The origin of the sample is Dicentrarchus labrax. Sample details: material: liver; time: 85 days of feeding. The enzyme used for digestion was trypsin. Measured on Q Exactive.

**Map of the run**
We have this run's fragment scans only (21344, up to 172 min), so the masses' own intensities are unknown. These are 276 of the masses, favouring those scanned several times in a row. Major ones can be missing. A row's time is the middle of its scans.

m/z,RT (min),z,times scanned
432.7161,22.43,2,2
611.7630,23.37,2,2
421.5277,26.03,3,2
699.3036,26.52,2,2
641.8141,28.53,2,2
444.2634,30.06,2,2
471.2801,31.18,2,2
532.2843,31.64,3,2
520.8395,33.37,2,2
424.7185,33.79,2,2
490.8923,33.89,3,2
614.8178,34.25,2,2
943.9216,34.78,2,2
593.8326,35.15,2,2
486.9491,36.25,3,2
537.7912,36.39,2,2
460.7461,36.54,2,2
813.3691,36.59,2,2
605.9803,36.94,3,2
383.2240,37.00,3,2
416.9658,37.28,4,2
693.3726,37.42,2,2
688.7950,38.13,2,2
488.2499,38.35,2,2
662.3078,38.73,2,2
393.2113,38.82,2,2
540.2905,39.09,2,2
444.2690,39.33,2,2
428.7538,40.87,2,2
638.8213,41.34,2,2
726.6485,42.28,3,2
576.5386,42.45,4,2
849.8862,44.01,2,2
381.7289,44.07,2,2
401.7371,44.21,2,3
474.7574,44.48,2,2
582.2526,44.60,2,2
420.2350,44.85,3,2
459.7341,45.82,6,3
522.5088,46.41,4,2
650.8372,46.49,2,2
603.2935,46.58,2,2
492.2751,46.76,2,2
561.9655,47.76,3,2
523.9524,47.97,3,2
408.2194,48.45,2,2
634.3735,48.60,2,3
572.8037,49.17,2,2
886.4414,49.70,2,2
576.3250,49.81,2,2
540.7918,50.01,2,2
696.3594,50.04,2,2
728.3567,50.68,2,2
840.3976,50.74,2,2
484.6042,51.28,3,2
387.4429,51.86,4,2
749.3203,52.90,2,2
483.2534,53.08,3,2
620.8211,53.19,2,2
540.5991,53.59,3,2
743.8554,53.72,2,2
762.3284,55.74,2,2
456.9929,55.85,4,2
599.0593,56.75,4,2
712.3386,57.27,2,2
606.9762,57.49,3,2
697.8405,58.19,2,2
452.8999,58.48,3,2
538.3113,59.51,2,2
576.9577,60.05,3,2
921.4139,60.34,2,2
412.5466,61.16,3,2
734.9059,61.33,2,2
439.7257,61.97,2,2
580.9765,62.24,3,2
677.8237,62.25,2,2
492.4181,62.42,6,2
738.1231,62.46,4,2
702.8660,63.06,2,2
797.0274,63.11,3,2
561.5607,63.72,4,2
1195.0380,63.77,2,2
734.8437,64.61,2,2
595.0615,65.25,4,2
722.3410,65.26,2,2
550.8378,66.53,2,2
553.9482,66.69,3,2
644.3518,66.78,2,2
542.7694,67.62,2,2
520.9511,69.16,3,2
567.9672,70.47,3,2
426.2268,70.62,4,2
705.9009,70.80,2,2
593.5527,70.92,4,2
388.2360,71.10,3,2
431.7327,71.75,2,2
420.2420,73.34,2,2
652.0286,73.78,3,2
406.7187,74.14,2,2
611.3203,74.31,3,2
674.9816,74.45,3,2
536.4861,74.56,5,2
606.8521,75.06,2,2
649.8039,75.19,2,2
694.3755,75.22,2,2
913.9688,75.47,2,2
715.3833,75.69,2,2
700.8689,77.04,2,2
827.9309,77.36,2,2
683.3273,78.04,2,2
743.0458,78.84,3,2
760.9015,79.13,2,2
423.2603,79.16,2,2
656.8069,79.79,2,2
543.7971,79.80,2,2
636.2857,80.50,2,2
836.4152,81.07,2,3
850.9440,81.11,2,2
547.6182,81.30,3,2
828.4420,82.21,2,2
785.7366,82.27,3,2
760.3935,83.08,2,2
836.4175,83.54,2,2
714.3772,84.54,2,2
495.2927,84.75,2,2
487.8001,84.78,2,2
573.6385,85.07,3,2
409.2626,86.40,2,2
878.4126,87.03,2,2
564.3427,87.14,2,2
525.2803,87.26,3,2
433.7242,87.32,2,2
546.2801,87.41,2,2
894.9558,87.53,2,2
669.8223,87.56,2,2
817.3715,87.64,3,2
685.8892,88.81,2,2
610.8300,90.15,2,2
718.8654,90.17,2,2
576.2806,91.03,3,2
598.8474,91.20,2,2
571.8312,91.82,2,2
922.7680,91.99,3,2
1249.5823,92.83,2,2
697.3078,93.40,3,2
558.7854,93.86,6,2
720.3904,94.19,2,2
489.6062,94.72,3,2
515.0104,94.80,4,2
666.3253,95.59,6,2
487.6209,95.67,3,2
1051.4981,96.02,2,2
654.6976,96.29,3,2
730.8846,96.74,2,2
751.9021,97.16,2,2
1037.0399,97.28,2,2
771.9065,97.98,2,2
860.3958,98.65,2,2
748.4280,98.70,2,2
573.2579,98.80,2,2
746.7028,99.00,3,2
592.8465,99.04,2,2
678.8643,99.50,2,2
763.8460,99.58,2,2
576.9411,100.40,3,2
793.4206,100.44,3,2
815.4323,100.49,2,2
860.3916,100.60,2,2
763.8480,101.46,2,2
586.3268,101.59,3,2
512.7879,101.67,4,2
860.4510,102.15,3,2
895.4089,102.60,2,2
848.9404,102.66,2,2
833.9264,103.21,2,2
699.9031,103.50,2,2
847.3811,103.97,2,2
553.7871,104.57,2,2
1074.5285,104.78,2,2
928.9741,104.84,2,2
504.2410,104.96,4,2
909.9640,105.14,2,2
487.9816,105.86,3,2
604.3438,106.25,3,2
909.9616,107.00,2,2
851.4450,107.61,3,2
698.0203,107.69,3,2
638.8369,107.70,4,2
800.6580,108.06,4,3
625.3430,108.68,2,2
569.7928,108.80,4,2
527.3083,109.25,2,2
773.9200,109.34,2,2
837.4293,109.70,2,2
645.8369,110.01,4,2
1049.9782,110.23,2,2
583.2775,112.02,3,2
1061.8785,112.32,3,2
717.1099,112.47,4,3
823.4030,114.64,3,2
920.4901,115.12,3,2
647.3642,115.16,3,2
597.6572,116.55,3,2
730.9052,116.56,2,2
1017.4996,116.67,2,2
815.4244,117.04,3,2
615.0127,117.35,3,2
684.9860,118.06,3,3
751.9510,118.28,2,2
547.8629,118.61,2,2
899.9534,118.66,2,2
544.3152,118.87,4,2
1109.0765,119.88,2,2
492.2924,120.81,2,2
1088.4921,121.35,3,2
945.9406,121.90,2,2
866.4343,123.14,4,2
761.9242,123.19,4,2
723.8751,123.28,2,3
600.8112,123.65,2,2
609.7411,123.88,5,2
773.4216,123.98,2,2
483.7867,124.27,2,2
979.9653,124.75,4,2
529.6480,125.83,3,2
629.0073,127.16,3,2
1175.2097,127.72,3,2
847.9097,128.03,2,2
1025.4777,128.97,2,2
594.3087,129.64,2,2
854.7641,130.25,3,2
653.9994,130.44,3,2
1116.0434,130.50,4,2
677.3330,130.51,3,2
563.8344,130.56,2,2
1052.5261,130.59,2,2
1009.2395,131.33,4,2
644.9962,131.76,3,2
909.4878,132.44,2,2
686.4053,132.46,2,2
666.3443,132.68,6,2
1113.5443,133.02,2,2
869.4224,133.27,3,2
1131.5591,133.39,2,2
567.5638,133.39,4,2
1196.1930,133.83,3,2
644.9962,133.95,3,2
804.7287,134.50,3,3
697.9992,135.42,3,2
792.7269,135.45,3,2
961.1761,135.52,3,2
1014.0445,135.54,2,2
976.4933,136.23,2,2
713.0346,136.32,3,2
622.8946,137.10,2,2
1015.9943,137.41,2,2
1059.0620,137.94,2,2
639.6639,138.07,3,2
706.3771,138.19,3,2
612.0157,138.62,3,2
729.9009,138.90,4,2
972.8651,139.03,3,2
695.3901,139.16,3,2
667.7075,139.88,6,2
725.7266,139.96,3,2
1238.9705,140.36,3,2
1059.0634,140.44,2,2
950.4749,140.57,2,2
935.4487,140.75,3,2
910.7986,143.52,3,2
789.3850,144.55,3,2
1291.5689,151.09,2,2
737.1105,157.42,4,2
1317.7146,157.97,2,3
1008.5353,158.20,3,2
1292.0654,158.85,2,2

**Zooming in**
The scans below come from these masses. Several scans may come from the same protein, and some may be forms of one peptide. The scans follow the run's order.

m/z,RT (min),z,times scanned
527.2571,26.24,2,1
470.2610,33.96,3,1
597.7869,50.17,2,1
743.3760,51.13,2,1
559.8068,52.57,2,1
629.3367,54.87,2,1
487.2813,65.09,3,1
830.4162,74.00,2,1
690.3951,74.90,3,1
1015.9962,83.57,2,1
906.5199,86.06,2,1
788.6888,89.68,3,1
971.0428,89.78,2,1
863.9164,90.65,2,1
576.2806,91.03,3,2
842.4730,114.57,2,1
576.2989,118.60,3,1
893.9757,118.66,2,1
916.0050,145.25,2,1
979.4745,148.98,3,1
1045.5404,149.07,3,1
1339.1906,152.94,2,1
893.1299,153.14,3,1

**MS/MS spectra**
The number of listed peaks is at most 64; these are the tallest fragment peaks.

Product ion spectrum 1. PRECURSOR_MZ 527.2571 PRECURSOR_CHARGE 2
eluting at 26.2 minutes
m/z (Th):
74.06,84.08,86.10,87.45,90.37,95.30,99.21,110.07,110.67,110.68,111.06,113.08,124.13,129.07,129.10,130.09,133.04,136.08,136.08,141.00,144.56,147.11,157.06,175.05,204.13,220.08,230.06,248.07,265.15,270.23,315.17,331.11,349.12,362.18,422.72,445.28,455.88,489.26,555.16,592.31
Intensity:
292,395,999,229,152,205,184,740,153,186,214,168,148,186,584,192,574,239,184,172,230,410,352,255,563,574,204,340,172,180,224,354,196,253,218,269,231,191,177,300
Ranked matches:
* C(cam)STIM(ox)IQGK 0.99
Protein: Sodium/potassium-transporting ATPase subunit alpha (A0A0H4U807)
Fragment ions: 86.10 imm. L/I; 129.10 y1-18; 133.04 a1; 220.08 a2; 204.13 y2; 147.11 y1; 84.08 imm. K-17; 331.11 b3-18; 248.07 b2; 592.31 y5; 74.06 imm. T; 445.28 y4; 362.18 internal TIM(ox); 315.17 y3-17; 230.06 b2-18; 349.12 b3; 130.09 y1-17

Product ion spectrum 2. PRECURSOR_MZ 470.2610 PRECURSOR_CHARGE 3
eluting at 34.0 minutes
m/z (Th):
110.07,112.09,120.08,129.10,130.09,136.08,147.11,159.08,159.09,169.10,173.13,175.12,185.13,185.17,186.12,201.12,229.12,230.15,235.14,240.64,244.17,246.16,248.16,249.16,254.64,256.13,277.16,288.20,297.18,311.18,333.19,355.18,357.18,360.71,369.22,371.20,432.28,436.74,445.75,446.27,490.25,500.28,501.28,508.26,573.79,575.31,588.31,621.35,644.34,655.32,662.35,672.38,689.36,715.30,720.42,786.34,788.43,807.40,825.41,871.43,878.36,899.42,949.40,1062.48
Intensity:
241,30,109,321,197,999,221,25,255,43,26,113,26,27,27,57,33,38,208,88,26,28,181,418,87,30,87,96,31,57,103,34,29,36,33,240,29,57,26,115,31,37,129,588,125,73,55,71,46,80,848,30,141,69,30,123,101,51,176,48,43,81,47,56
Ranked matches:
* RVDHIVTSPAWK 0.99
Protein: Acyl-CoA dehydrogenase family member 11 (A0A8C4HCT3)
Fragment ions: 508.26 b4; 129.10 y1-18; 159.09 imm. W; 110.07 imm. H; 371.20 b3; 147.11 y1; 130.09 y1-17; 689.36 y6; 501.28 y4; 120.08 b2-17(2+); 333.19 y2; 788.43 y7; 254.64 b4(2+); 621.35 b5; 311.18 b5(2+); 588.31 y5; 360.71 b6(2+); 355.18 internal PAW; 490.25 b4-18; 112.09 imm. R-17; 720.42 b6; 256.13 internal SPA; 357.18 internal TSPA; 445.75 b8-18(2+)

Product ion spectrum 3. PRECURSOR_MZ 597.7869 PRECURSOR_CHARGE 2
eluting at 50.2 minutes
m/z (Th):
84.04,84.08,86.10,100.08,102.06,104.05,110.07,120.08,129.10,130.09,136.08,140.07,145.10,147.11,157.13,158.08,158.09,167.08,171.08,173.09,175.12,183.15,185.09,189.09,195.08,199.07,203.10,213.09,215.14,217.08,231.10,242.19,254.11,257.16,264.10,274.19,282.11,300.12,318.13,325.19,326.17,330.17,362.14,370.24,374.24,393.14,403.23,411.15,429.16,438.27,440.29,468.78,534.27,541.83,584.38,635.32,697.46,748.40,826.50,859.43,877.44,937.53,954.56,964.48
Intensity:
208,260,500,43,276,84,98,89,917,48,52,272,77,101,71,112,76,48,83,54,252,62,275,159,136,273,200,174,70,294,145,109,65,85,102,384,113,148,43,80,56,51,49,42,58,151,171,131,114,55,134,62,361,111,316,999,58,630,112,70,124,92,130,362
Ranked matches:
* ETSELTMEVR 0.99
Protein: Myosin heavy chain 11 (myh11a, A0A8C4HPL7)
Fragment ions: 635.32 y5; 748.40 y6; 86.10 imm. L/I; 274.19 y2; 964.48 y8; 534.27 y4; 217.08 internal SE; 102.06 a1; 199.07 internal SE-18; 175.12 y1; 84.04 imm. E-18; 203.10 a2; 213.09 b2-18; 403.23 y3; 189.09 internal TS; 300.12 b3-18; 231.10 b2; 877.44 y7; 429.16 b4-18; 257.16 y2-17; 104.05 imm. M; 171.08 internal TS-18; 158.09 y1-17; 859.43 y7-18; 215.14 internal LT; 330.17 internal SEL; 362.14 internal TME; 318.13 b3

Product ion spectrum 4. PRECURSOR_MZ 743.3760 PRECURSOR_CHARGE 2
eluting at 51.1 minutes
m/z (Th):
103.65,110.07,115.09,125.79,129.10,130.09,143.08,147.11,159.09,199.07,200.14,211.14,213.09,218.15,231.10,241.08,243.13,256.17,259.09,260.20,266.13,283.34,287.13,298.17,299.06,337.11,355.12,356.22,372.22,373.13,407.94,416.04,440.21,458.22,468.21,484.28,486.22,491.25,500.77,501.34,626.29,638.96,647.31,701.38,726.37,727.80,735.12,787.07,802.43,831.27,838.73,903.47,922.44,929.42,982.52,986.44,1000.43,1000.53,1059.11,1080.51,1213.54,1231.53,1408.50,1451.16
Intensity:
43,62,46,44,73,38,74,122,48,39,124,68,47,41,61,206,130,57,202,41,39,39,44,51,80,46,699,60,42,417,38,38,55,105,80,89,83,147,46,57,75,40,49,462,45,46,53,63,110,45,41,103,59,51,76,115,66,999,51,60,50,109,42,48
Ranked matches:
* EENLPTTPISEQK 0.99
Protein: DNA-(apurinic or apyrimidinic site) lyase (rps3, A0A8P4KTQ9)
Fragment ions: 1000.53 y9; 355.12 b3-18; 701.38 y6; 373.13 b3; 241.08 b2-18; 259.09 b2; 491.25 y4; 147.11 y1; 802.43 y7; 458.22 a4; 903.47 y8; 486.22 b4; 468.21 b4-18; 982.52 y9-18; 129.10 y1-18; 211.14 internal LP; 231.10 a2; 298.17 internal PIS; 500.77 y9(2+); 130.09 y1-17
Likely co-fragmented peptide: AALSGTGGM(ox)VGYGMAK, charge 2, m/z 743.85; its peaks: 143.08 b2; 218.15 y2; 256.17 b3; 626.29 y6; 929.42 y9; 986.44 y10

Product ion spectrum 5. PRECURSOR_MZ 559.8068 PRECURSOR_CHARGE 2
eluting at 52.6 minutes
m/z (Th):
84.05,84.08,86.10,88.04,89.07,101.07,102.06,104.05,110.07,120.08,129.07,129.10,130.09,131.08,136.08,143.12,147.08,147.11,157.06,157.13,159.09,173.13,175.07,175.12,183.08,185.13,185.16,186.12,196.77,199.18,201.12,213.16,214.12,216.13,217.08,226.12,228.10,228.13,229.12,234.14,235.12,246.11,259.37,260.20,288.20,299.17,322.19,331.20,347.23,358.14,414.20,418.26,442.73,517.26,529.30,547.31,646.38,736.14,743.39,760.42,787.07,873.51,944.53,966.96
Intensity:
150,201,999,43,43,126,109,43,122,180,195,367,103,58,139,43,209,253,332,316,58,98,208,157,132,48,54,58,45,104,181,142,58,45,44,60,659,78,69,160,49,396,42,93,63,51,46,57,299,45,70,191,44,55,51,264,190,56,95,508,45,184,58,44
Ranked matches:
* SSALNVEASLK 0.99
Protein: Fibronectin type-III domain-containing protein (A0A8P4GSL6)
Fragment ions: 86.10 imm. L/I; 228.10 b3-18; 760.42 y7; 246.11 b3; 129.10 y1-18; 157.06 b2-18; 157.13 internal AL-28; 347.23 y3; 547.31 y5; 147.11 y1; 147.08 a2; 175.07 b2; 84.08 imm. K-17; 418.26 y4; 646.38 y6; 873.51 y8; 201.12 internal SL; 84.05 imm. E-18; 102.06 imm. E; 130.09 y1-17; 173.13 internal SL-28; 743.39 y7-17; 260.20 y2; 228.13 internal LN; 414.20 internal NVEA; 229.12 internal VE; 944.53 y9; 186.12 internal NV-28; 214.12 internal NV; 299.17 internal ALN; 529.30 y5-18; 185.13 internal AL

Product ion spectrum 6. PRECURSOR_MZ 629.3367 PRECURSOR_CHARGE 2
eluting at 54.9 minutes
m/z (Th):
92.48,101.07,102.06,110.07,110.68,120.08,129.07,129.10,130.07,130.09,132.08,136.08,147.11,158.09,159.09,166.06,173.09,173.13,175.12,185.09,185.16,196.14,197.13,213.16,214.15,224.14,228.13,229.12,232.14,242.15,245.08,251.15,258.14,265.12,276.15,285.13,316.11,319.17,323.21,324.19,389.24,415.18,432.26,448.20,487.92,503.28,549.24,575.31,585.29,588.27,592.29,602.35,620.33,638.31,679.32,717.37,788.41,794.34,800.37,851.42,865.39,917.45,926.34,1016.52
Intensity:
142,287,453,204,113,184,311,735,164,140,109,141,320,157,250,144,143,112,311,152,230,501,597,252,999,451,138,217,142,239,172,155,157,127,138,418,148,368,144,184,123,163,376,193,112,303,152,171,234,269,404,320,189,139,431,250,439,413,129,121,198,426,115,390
Ranked matches:
* QIVEADVNLEK 0.99
Protein: P-type phospholipid transporter (LOC127354138, A0A8C4HAU3)
Fragment ions: 214.15 a2; 129.10 y1-18; 102.06 imm. E; 224.14 b2-18; 788.41 y7; 917.45 y8; 1016.52 y9; 602.35 y5; 147.11 y1; 503.28 y4; 101.07 a1; 717.37 y6; 242.15 b2; 620.33 parent-18(2+); 324.19 b3-17; 415.18 internal VEAD; 258.14 y2-18; 316.11 internal EAD; 323.21 b3-18; 130.09 y1-17; 638.31 b6-18; 276.15 y2; 389.24 y3; 851.42 b8-18

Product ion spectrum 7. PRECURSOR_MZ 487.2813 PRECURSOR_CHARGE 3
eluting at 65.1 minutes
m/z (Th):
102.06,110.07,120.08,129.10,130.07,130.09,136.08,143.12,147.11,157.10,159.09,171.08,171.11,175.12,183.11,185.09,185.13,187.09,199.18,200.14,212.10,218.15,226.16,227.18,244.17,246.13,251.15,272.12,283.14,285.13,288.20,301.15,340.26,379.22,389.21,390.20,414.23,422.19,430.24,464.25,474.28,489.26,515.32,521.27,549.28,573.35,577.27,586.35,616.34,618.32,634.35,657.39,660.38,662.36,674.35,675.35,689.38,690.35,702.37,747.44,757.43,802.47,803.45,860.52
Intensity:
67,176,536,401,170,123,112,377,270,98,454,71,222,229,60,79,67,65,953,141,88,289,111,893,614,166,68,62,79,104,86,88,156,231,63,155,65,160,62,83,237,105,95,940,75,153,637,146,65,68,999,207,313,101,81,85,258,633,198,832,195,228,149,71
Ranked matches:
* QRYEILAASAIPK 0.99
Protein: Myosin heavy chain 11 (myh11a, A0A8C4HPL7)
Fragment ions: 577.27 b4; 690.35 b5; 244.17 y2; 129.10 y1-18; 147.11 y1; 657.39 y7; 586.35 y6; 130.09 y1-17; 136.08 imm. Y; 226.16 y2-18; 662.36 a5; 515.32 y5; 549.28 a4; 102.06 imm. E

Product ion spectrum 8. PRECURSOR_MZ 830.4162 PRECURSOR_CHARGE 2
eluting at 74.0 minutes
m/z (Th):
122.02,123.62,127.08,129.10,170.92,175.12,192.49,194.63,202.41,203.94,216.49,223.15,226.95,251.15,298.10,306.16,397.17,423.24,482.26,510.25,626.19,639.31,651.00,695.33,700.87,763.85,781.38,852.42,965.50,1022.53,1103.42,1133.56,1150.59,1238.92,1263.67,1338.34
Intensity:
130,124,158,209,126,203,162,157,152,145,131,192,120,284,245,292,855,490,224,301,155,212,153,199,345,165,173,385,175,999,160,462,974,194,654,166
Ranked matches:
* VC(cam)HLQGINVTDFTR 0.99
Protein: Myosin heavy chain 11 (myh11a, A0A8C4HPL7)
Fragment ions: 1022.53 y9; 1150.59 y10; 397.17 b3; 1263.67 y11; 423.24 y3; 1133.56 y10-17; 852.42 y7; 700.87 y12(2+); 510.25 b4; 251.15 internal HL; 298.10 internal C(cam)H; 482.26 a4; 639.31 y5; 175.12 y1; 695.33 b6; 223.15 internal HL-28; 965.50 y8

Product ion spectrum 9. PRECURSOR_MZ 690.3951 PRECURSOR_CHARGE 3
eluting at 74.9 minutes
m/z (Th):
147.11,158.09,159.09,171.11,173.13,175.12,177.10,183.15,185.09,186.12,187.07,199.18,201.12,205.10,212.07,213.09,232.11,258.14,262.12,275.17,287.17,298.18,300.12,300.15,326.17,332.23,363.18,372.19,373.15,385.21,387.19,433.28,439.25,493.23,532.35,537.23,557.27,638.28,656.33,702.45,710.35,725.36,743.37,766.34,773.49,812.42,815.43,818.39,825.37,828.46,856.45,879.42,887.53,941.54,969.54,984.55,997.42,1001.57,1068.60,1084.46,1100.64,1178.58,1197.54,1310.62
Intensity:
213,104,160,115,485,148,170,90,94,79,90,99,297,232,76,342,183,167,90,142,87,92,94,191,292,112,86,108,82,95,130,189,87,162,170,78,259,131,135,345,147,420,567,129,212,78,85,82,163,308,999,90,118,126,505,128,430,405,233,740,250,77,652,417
Ranked matches:
* REVGDVSILVNNAGIVTGKK 0.99
Protein: Epidermal retinal dehydrogenase 2 (LOC127370060, A0A8P4K722)
Fragment ions: 856.45 b8; 743.37 b7; 969.54 b9; 725.36 b7-18; 1001.57 y10; 702.45 y7; 828.46 a8; 557.27 b5; 1100.64 y11; 1068.60 b10; 147.11 y1; 773.49 y8; 433.28 y4; 532.35 y5; 258.14 internal VTG; 656.33 b6; 984.55 y10-17; 941.54 a9; 887.53 y9; 332.23 y3; 372.19 b7(2+); 287.17 internal TGK; 363.18 b7-18(2+)

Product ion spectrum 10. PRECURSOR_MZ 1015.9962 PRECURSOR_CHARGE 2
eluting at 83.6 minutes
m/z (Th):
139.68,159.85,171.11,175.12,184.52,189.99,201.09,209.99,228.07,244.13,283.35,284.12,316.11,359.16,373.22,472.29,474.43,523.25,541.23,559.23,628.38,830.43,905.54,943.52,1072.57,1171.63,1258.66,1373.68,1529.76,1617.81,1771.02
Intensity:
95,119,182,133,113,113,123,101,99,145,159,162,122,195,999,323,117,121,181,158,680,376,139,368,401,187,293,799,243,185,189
Ranked matches:
* VAEDSGVDSVELSDGVVPTR 0.99
Protein: P-type phospholipid transporter (LOC127354138, A0A8C4HAU3)
Fragment ions: 373.22 y3; 1373.68 y13; 628.38 y6; 1072.57 y10; 830.43 y8; 943.52 y9; 472.29 y4; 1258.66 y12; 1529.76 y15; 359.16 internal DSGV; 1171.63 y11; 171.11 b2; 541.23 b6-18; 559.23 b6; 244.13 internal SGV; 175.12 y1; 201.09 internal AE; 316.11 internal AED

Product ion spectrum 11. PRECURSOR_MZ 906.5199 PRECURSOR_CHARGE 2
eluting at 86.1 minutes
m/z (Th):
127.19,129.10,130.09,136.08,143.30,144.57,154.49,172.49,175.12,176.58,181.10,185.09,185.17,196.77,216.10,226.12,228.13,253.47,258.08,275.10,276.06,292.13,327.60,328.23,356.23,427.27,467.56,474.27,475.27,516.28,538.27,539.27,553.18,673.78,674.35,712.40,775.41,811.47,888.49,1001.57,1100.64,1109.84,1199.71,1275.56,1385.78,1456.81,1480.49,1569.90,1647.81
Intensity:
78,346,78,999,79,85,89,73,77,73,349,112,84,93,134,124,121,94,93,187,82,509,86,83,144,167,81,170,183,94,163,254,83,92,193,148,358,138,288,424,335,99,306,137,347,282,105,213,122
Ranked matches:
* KNIAGEVVLITGAGSGIGR 0.99
Protein: Epidermal retinal dehydrogenase 2 (LOC127370060, A0A8P4K722)
Fragment ions: 1001.57 y11; 775.41 y9; 1385.78 y15; 1100.64 y12; 1199.71 y13; 888.49 y10; 1456.81 y16; 1569.90 y17; 674.35 y8; 427.27 b4; 712.40 b7; 356.23 b3; 811.47 b8; 216.10 internal AGS; 226.12 b2-17; 228.13 internal NI; 328.23 a3; 175.12 y1

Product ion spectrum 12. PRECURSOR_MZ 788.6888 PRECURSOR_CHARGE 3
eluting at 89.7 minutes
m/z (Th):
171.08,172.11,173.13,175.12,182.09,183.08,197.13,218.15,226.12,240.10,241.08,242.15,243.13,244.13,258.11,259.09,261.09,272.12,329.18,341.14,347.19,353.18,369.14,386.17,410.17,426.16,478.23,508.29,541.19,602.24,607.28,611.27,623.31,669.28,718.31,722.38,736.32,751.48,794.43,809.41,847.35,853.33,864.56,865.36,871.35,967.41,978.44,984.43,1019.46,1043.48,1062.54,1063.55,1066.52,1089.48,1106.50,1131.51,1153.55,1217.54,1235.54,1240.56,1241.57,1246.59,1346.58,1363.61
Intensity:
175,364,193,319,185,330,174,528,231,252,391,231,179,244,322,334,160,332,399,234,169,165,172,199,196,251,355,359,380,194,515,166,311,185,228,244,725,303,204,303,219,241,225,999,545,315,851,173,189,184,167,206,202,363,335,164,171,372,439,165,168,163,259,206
Ranked matches:
* QAEDDKNSLQEQLEEEMEAK 0.98
Protein: Myosin heavy chain 11 (myh11a, A0A8C4HPL7)
Fragment ions: 865.36 y7; 978.44 y8; 736.32 y6; 871.35 b8-17; 218.15 y2; 607.28 y5; 1235.54 y10; 329.18 y3-18; 241.08 internal EE-18; 541.19 b5-18; 1217.54 y10-18; 172.11 a2; 1089.48 y9-17; 478.23 y4; 1106.50 y9; 259.09 internal EE; 183.08 b2-17; 258.11 internal QE; 1346.58 y11-17; 240.10 internal QE-18; 426.16 b4-18; 244.13 internal DK; 242.15 internal LQ; 718.31 y6-18; 847.35 y7-18; 1363.61 y11; 386.17 internal QEQ; 182.09 b2-18; 669.28 b6-18; 243.13 internal LE; 984.43 b9-17; 347.19 y3; 261.09 internal EM

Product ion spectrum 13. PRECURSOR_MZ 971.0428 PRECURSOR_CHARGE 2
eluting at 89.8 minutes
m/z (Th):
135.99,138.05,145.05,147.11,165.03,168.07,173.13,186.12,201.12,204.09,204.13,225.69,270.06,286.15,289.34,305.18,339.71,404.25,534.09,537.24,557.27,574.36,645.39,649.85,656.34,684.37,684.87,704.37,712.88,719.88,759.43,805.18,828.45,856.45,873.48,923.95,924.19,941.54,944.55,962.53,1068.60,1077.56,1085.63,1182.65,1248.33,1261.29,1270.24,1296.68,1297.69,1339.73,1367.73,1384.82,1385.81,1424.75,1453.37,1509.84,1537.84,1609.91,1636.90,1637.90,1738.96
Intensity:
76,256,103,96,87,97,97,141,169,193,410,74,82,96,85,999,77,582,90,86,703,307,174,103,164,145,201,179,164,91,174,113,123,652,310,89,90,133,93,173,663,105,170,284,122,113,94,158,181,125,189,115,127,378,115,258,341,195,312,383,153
Against scan 9, this peptide measures about 128.09 Da lighter. Recurring here: that scan's b5, b6, b8, b10 and y1. Moved by the same mass: scan 9's y3 to 204.13 (y2 here), y4 to 305.18 (y3 here), y5 to 404.25 (y4 here), y7 to 574.36 (y6 here), y8 to 645.39 (y7 here).
Ranked matches:
* REVGDVSILVNNAGIVTGK 0.99
Protein: Epidermal retinal dehydrogenase 2 (LOC127370060, A0A8P4K722)
Fragment ions: 305.18 y3; 557.27 b5; 1068.60 b10; 856.45 b8; 404.25 y4; 204.13 y2; 1637.90 b16 iso1; 1424.75 b14; 1537.84 b15; 1636.90 b16; 873.48 y9; 574.36 y6; 1182.65 b11; 1509.84 a15; 684.87 b13(2+) iso1; 1367.73 b13; 1297.69 b12 iso1; 704.37 b14-17(2+); 759.43 y8; 645.39 y7; 962.53 parent-17(2+); 1085.63 y11; 201.12 internal SI; 656.34 b6; 712.88 b14(2+); 1296.68 b12; 684.37 b13(2+); 186.12 y2-18; 1385.81 y14 iso1; 1339.73 a13; 1384.82 y14; 173.13 internal SI-28; 147.11 y1; 286.15 b2

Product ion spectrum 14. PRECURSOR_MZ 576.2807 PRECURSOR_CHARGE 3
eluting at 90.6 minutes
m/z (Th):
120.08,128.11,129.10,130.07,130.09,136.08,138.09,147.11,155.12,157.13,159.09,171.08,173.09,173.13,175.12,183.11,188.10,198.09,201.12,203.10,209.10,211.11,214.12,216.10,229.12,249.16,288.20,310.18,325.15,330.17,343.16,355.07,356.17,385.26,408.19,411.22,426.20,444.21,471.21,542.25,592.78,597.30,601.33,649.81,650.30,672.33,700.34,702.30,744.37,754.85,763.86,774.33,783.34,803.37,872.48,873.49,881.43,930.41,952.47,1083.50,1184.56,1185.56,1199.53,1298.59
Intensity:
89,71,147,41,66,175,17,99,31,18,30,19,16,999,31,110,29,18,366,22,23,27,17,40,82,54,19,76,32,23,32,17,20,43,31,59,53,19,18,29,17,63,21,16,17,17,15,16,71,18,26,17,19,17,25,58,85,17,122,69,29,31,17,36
Ranked matches:
* TVEVNTMAHFWTYK 0.99
Protein: Epidermal retinal dehydrogenase 2 (LOC127370060, A0A8P4K722)
Fragment ions: 173.13 a2; 201.12 b2; 136.08 imm. Y; 129.10 y1-18; 952.47 y7; 183.11 b2-18; 147.11 y1; 120.08 imm. F; 881.43 y6; 229.12 internal VE; 310.18 y2; 744.37 y5; 1083.50 y8; 130.09 y1-17; 597.30 y4; 411.22 y3; 216.10 internal NT; 1298.59 y10; 343.16 internal EVN; 325.15 internal EVN-18; 1185.56 y9 iso1; 159.09 imm. W; 1184.56 y9; 188.10 internal NT-28; 542.25 y8(2+); 211.11 internal VE-18; 763.86 y12(2+); 209.10 internal AH; 330.17 b3; 356.17 internal AHF; 444.21 internal EVNT; 198.09 internal NT-18; 754.85 y12-18(2+); 471.21 internal HFW; 592.78 y9(2+); 650.30 y10(2+) iso1; 214.12 internal VN; 649.81 y10(2+)

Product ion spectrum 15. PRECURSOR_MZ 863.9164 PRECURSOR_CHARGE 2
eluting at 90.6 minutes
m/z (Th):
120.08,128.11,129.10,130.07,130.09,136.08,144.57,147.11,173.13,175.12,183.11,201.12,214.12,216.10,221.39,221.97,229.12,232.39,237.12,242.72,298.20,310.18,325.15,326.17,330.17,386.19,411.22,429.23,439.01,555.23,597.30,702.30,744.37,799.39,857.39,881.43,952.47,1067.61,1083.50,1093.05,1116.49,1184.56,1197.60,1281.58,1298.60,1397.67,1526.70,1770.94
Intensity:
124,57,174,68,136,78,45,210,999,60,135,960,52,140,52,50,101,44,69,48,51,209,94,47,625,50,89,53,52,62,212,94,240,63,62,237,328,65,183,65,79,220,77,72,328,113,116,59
Same neutral mass as scan 14, in a different charge state and at about the same time. Recurring here: that scan's y3, y4, y5, y6, y7, y8, y9 and y10.
Ranked matches:
* TVEVNTMAHFWTYK 0.99
Protein: Epidermal retinal dehydrogenase 2 (LOC127370060, A0A8P4K722)
Fragment ions: 173.13 a2; 201.12 b2; 330.17 b3; 952.47 y7; 1298.60 y10; 744.37 y5; 881.43 y6; 1184.56 y9; 597.30 y4; 147.11 y1; 310.18 y2; 1083.50 y8; 129.10 y1-18; 216.10 internal NT; 130.09 y1-17; 183.11 b2-18; 120.08 imm. F; 1526.70 y12; 1397.67 y11; 229.12 internal VE; 411.22 y3; 136.08 imm. Y; 1281.58 y10-17; 429.23 b4; 214.12 internal VN

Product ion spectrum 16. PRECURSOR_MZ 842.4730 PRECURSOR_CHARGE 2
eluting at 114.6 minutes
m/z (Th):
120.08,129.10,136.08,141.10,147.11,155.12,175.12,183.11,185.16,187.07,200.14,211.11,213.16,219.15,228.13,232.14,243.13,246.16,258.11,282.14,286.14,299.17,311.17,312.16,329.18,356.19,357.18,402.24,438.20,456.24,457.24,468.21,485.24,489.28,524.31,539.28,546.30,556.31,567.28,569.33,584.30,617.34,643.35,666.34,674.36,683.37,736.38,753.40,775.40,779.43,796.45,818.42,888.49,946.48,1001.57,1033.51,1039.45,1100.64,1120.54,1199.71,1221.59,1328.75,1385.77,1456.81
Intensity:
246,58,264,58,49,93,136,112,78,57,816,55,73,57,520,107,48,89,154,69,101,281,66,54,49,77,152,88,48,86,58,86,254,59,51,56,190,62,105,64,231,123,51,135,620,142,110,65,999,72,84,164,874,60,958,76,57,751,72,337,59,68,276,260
Compared with scan 11, the neutral mass is about 128.09 Da lighter. Shared peaks include scan 11's y8, y9, y10, y11, y12, y13, y15 and y16. Shifted by that mass: scan 11's b3 to 228.13 (b2 here), b4 to 299.17 (b3 here), b7 to 584.30 (b6 here), b8 to 683.37 (b7 here).
Ranked matches:
* NIAGEVVLITGAGSGIGR 0.99
Protein: Epidermal retinal dehydrogenase 2 (LOC127370060, A0A8P4K722)
Fragment ions: 775.40 y9; 1001.57 y11; 888.49 y10; 200.14 a2; 1100.64 y12; 674.36 y8; 228.13 b2; 1199.71 y13; 299.17 b3; 1385.77 y15; 1456.81 y16; 485.24 b5; 584.30 b6; 546.30 y6; 258.11 internal AGE; 357.18 internal AGEV; 683.37 b7; 175.12 y1; 666.34 b7-17; 617.34 y7; 232.14 y2; 567.28 b6-17; 286.14 internal GEV; 402.24 y4; 468.21 b5-17; 796.45 b8; 185.16 internal VL-28; 356.19 b4; 213.16 internal VL; 779.43 b8-17; 282.14 b3-17; 1328.75 y14; 556.31 a6; 489.28 y5; 457.24 a5; 187.07 internal GE; 211.11 b2-17

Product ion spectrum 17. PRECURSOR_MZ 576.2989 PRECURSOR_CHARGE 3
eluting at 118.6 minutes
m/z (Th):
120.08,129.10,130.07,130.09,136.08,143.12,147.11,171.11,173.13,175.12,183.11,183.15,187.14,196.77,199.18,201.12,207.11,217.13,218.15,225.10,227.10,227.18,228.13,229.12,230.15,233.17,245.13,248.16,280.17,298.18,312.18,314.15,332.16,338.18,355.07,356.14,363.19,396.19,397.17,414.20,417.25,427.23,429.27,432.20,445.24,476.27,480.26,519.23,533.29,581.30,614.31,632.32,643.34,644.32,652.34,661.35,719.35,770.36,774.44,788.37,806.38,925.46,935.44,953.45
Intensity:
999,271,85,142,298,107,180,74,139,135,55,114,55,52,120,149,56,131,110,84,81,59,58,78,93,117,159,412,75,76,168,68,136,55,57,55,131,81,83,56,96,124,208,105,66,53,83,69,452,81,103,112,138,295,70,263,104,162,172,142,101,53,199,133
Ranked matches:
* FFHSLSSFIQGLDTK 0.99
Protein: P-type phospholipid transporter (LOC127354138, A0A8C4HAU3)
Fragment ions: 120.08 imm. F; 533.29 y5; 248.16 y2; 644.32 y6-17; 129.10 y1-18; 661.35 y6; 935.44 b8-18; 147.11 y1; 774.44 y7; 201.12 internal SL; 130.09 y1-17; 788.37 b7-18; 173.13 internal SL-28; 643.34 y6-18; 953.45 b8; 363.19 y3; 632.32 b5; 143.12 internal GL-28; 432.20 b3; 719.35 b6; 614.31 b5-18; 806.38 b7; 230.15 y2-18; 225.10 internal HS; 229.12 internal LD; 171.11 internal GL; 519.23 b4; 414.20 b3-18; 338.18 internal HSL; 183.11 internal SL-18; 476.27 y4; 925.46 a8

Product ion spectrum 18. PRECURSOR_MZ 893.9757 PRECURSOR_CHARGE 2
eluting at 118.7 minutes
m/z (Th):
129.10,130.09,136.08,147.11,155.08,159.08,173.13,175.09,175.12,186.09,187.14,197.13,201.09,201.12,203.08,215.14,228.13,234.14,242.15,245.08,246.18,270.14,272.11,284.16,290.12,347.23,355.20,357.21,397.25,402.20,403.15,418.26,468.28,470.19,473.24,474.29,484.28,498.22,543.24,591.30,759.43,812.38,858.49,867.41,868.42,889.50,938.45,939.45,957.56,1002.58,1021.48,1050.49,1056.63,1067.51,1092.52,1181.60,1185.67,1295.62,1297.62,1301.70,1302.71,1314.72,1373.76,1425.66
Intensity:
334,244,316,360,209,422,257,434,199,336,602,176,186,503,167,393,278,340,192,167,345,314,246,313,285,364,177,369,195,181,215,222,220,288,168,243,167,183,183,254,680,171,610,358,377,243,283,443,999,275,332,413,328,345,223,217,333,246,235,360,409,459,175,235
Ranked matches:
* SSINAEEVVVGDLVEVK 0.99
Protein: a variant or close relative of Sodium/potassium-transporting ATPase subunit alpha (A0A0H4U807)
Fragment ions: 957.56 y9; 759.43 y7; 858.49 y8; 1314.72 y12; 357.21 y3-18; 147.11 y1; 246.18 y2; 129.10 y1-18; 1185.67 y11; 1056.63 y10; 270.14 b3-18; 130.09 y1-17; 474.29 y4; 402.20 b4; 812.38 b8-18; 473.24 b5

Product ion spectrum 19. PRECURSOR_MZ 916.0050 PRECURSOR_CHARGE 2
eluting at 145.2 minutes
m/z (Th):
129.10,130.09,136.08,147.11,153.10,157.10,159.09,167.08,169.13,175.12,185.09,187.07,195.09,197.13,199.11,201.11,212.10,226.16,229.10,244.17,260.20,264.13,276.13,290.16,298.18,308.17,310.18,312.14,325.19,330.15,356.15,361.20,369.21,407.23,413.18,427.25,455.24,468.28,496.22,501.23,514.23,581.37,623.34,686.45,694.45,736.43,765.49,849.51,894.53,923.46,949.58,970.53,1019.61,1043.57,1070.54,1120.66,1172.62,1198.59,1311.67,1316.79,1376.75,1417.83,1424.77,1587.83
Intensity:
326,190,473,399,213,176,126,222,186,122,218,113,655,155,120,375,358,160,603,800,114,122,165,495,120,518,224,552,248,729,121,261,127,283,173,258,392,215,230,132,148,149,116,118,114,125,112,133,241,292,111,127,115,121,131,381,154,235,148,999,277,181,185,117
Ranked matches: not identified

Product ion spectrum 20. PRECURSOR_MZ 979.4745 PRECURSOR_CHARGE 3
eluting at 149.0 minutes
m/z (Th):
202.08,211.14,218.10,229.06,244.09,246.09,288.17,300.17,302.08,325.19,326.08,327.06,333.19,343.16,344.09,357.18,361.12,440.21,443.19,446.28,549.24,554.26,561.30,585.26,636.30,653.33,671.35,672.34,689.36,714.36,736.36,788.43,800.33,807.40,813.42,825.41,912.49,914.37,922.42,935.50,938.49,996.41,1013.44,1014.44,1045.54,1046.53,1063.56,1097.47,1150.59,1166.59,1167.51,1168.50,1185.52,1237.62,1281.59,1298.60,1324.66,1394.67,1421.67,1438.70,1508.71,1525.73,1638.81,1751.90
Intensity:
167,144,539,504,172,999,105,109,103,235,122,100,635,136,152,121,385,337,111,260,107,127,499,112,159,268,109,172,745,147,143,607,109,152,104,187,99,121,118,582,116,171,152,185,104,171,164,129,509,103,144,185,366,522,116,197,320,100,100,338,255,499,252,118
Ranked matches:
* NMDPLNDNVTALLSNSSSQFVQDLWK 0.99
Protein: Myosin heavy chain 11 (myh11a, A0A8C4HPL7)
Fragment ions: 246.09 b2; 689.36 y5; 333.19 y2; 788.43 y6; 935.50 y7; 218.10 a2; 1237.62 y10; 1150.59 y9; 229.06 b2-17; 561.30 y4; 1525.73 y13; 361.12 b3; 1185.52 b11; 1438.70 y12; 440.21 internal DPLN; 1324.66 y11; 653.33 internal PLNDNV; 446.28 y3; 1508.71 y13-17; 1638.81 y14; 325.19 internal PLN; 1298.60 b12; 1014.44 b9 iso1; 1168.50 b11-17; 244.09 internal QD; 672.34 y5-17; 996.41 b9-17; 1046.53 y8-17; 202.08 internal SN; 1063.56 y8; 344.09 b3-17; 1013.44 b9; 211.14 internal PL; 1167.51 b11-18; 343.16 internal LND; 1097.47 b10-17; 554.26 internal PLNDN; 914.37 b8; 357.18 internal QDL; 1751.90 y15; 1281.59 b12-17; 443.19 internal NDNV; 300.17 internal LW; 800.33 b7; 671.35 y5-18; 1045.54 y8-18; 1394.67 b13-17; 1421.67 y12-17

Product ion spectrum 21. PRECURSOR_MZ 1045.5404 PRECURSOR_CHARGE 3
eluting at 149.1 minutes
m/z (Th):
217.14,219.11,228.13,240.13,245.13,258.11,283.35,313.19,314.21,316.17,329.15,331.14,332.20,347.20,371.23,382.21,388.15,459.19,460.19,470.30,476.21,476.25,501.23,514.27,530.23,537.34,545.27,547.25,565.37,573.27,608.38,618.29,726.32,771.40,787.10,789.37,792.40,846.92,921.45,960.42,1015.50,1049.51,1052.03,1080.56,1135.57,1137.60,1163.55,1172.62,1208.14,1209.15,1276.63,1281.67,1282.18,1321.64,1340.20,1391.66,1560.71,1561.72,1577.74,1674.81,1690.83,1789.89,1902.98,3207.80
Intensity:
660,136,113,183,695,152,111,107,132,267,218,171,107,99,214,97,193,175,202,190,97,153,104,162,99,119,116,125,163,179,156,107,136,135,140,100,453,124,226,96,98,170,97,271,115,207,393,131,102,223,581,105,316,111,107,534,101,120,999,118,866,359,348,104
Ranked matches:
* LMAQEFAALGTVLVLWDINQEGMKETAR 0.99
Protein: Epidermal retinal dehydrogenase 2 (LOC127370060, A0A8P4K722)
Fragment ions: 1577.74 y13; 1690.83 y14; 245.13 b2; 217.14 a2; 1276.63 y11; 1391.66 y12; 792.40 y7; 1163.55 y10; 1789.89 y15; 1902.98 y16; 1080.56 y19(2+); 316.17 b3; 921.45 y8; 329.15 internal AQE; 371.23 internal LGTV; 460.19 internal MAQE; 573.27 b5; 331.14 internal MAQ; 1049.51 y9; 514.27 internal VLWD; 476.25 y4; 258.11 internal QE; 219.11 internal FA; 314.21 internal TVL; 1172.62 y21(2+); 1561.72 y13-17 iso1; 545.27 a5; 228.13 internal IN; 313.19 internal AALG; 1281.67 y23(2+); 1208.14 y22(2+); 1560.71 y13-17; 789.37 y13(2+); 347.20 y3; 476.21 internal AQEF

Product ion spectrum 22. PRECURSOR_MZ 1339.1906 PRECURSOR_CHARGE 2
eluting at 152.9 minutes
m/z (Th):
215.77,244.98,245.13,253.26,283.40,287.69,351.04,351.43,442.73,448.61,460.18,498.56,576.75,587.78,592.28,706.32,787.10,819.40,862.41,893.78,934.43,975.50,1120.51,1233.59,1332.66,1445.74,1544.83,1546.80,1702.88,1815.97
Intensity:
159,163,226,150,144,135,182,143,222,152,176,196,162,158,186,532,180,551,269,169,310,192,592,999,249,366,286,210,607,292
Relative to scan 21, the neutral mass is about 457.23 Da lighter. The peaks in common include that scan's b2. Moved by the same mass: that scan's y9 to 592.28 (y5 here), y10 to 706.32 (y6 here), y11 to 819.40 (y7 here), y12 to 934.43 (y8 here), y13 to 1120.51 (y9 here).
Ranked matches:
* LMAQEFAALGTVLVLWDINQEGMK 0.99
Protein: Epidermal retinal dehydrogenase 2 (LOC127370060, A0A8P4K722)
Fragment ions: 1233.59 y10; 1702.88 y15; 1120.51 y9; 819.40 y7; 706.32 y6; 1445.74 y12; 934.43 y8; 1815.97 y16; 1544.83 y13; 862.41 b8; 1332.66 y11; 245.13 b2; 975.50 b9; 592.28 y5; 460.18 internal MAQE

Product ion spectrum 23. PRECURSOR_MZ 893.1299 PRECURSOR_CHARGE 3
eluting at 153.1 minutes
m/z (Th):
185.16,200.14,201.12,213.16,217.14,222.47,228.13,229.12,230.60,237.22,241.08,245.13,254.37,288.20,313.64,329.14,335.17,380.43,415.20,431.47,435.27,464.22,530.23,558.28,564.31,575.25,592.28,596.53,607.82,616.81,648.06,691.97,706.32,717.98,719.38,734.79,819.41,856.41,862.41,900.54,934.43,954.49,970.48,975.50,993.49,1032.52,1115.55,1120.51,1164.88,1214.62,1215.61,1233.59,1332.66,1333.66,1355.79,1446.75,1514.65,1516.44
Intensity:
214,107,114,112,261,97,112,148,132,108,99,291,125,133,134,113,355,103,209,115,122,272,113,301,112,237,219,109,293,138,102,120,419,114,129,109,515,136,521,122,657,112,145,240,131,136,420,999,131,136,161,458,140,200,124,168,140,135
The same neutral mass as scan 22, at another charge and at about the same time. The peaks in common include that scan's b9, y5, y6, y7, y8, y9, y10 and y11.
Ranked matches:
* LMAQEFAALGTVLVLWDINQEGMK 0.99
Protein: Epidermal retinal dehydrogenase 2 (LOC127370060, A0A8P4K722)
Fragment ions: 1120.51 y9; 934.43 y8; 862.41 b8; 819.41 y7; 1233.59 y10; 1115.55 b11-18; 706.32 y6; 335.17 y3; 245.13 b2; 464.22 y4; 217.14 a2; 975.50 b9; 575.25 y5-17; 592.28 y5; 185.16 internal VL-28; 415.20 internal LWD; 1333.66 y11 iso1; 1215.61 b12-17; 229.12 internal DI; 1332.66 y11; 1032.52 b10; 1214.62 b12-18; 201.12 internal TV; 329.14 internal AQE; 228.13 internal IN; 213.16 internal VL; 200.14 internal IN-28

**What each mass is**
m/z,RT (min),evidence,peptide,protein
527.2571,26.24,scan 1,C(cam)STIM(ox)IQGK,Sodium/potassium-transporting ATPase subunit alpha (A0A0H4U807)
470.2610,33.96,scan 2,RVDHIVTSPAWK,Acyl-CoA dehydrogenase family member 11 (A0A8C4HCT3)
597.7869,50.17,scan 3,ETSELTMEVR,myh11a
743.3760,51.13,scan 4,EENLPTTPISEQK,rps3
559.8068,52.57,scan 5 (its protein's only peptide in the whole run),SSALNVEASLK,Fibronectin type-III domain-containing protein (A0A8P4GSL6) (rests on one peptide)
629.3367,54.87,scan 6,QIVEADVNLEK,P-type phospholipid transporter (A0A8C4HAU3)
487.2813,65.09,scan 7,QRYEILAASAIPK,myh11a
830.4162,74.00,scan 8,VC(cam)HLQGINVTDFTR,myh11a
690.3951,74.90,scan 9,REVGDVSILVNNAGIVTGKK,Epidermal retinal dehydrogenase 2 (A0A8P4K722)
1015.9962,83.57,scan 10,VAEDSGVDSVELSDGVVPTR,P-type phospholipid transporter (A0A8C4HAU3)
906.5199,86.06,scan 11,KNIAGEVVLITGAGSGIGR,Epidermal retinal dehydrogenase 2 (A0A8P4K722)
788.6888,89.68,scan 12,QAEDDKNSLQEQLEEEMEAK,myh11a
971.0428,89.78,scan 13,REVGDVSILVNNAGIVTGK,Epidermal retinal dehydrogenase 2 (A0A8P4K722)
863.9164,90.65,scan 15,TVEVNTMAHFWTYK,Epidermal retinal dehydrogenase 2 (A0A8P4K722)
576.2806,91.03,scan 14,TVEVNTMAHFWTYK,Epidermal retinal dehydrogenase 2 (A0A8P4K722)
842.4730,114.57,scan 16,NIAGEVVLITGAGSGIGR,Epidermal retinal dehydrogenase 2 (A0A8P4K722)
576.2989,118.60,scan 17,FFHSLSSFIQGLDTK,P-type phospholipid transporter (A0A8C4HAU3)
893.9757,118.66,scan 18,SSINAEEVVVGDLVEVK,a variant or close relative of Sodium/potassium-transporting ATPase subunit alpha (A0A0H4U807)
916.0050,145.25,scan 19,unassigned,-
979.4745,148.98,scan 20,NMDPLNDNVTALLSNSSSQFVQDLWK,myh11a
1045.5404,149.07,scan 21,LMAQEFAALGTVLVLWDINQEGMKETAR,Epidermal retinal dehydrogenase 2 (A0A8P4K722)
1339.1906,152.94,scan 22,LMAQEFAALGTVLVLWDINQEGMK,Epidermal retinal dehydrogenase 2 (A0A8P4K722)
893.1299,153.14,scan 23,LMAQEFAALGTVLVLWDINQEGMK,Epidermal retinal dehydrogenase 2 (A0A8P4K722)

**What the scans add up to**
- Scans 1 and 18: 2 peptides of Sodium/potassium-transporting ATPase subunit alpha (A0A0H4U807) or of its close relatives.
- Scans 3, 7, 8, 12 and 20: 5 peptides of Myosin heavy chain 11 (myh11a, A0A8C4HPL7). These scans cover residues 388-401, 602-627, 733-745, 1239-1248 and 1347-1366 of its 1943 residues.
- Scans 6, 10 and 17: 3 peptides of P-type phospholipid transporter (LOC127354138, A0A8C4HAU3). These scans cover residues 171-181, 1269-1288 and 1592-1606 of its 2281 residues.
- Scans 9, 11, 13, 14, 15, 16, 21, 22 and 23: 7 peptides of Epidermal retinal dehydrogenase 2 (LOC127370060, A0A8P4K722). These scans cover residues 32-78, 110-129 and 141-154 of its 306 residues.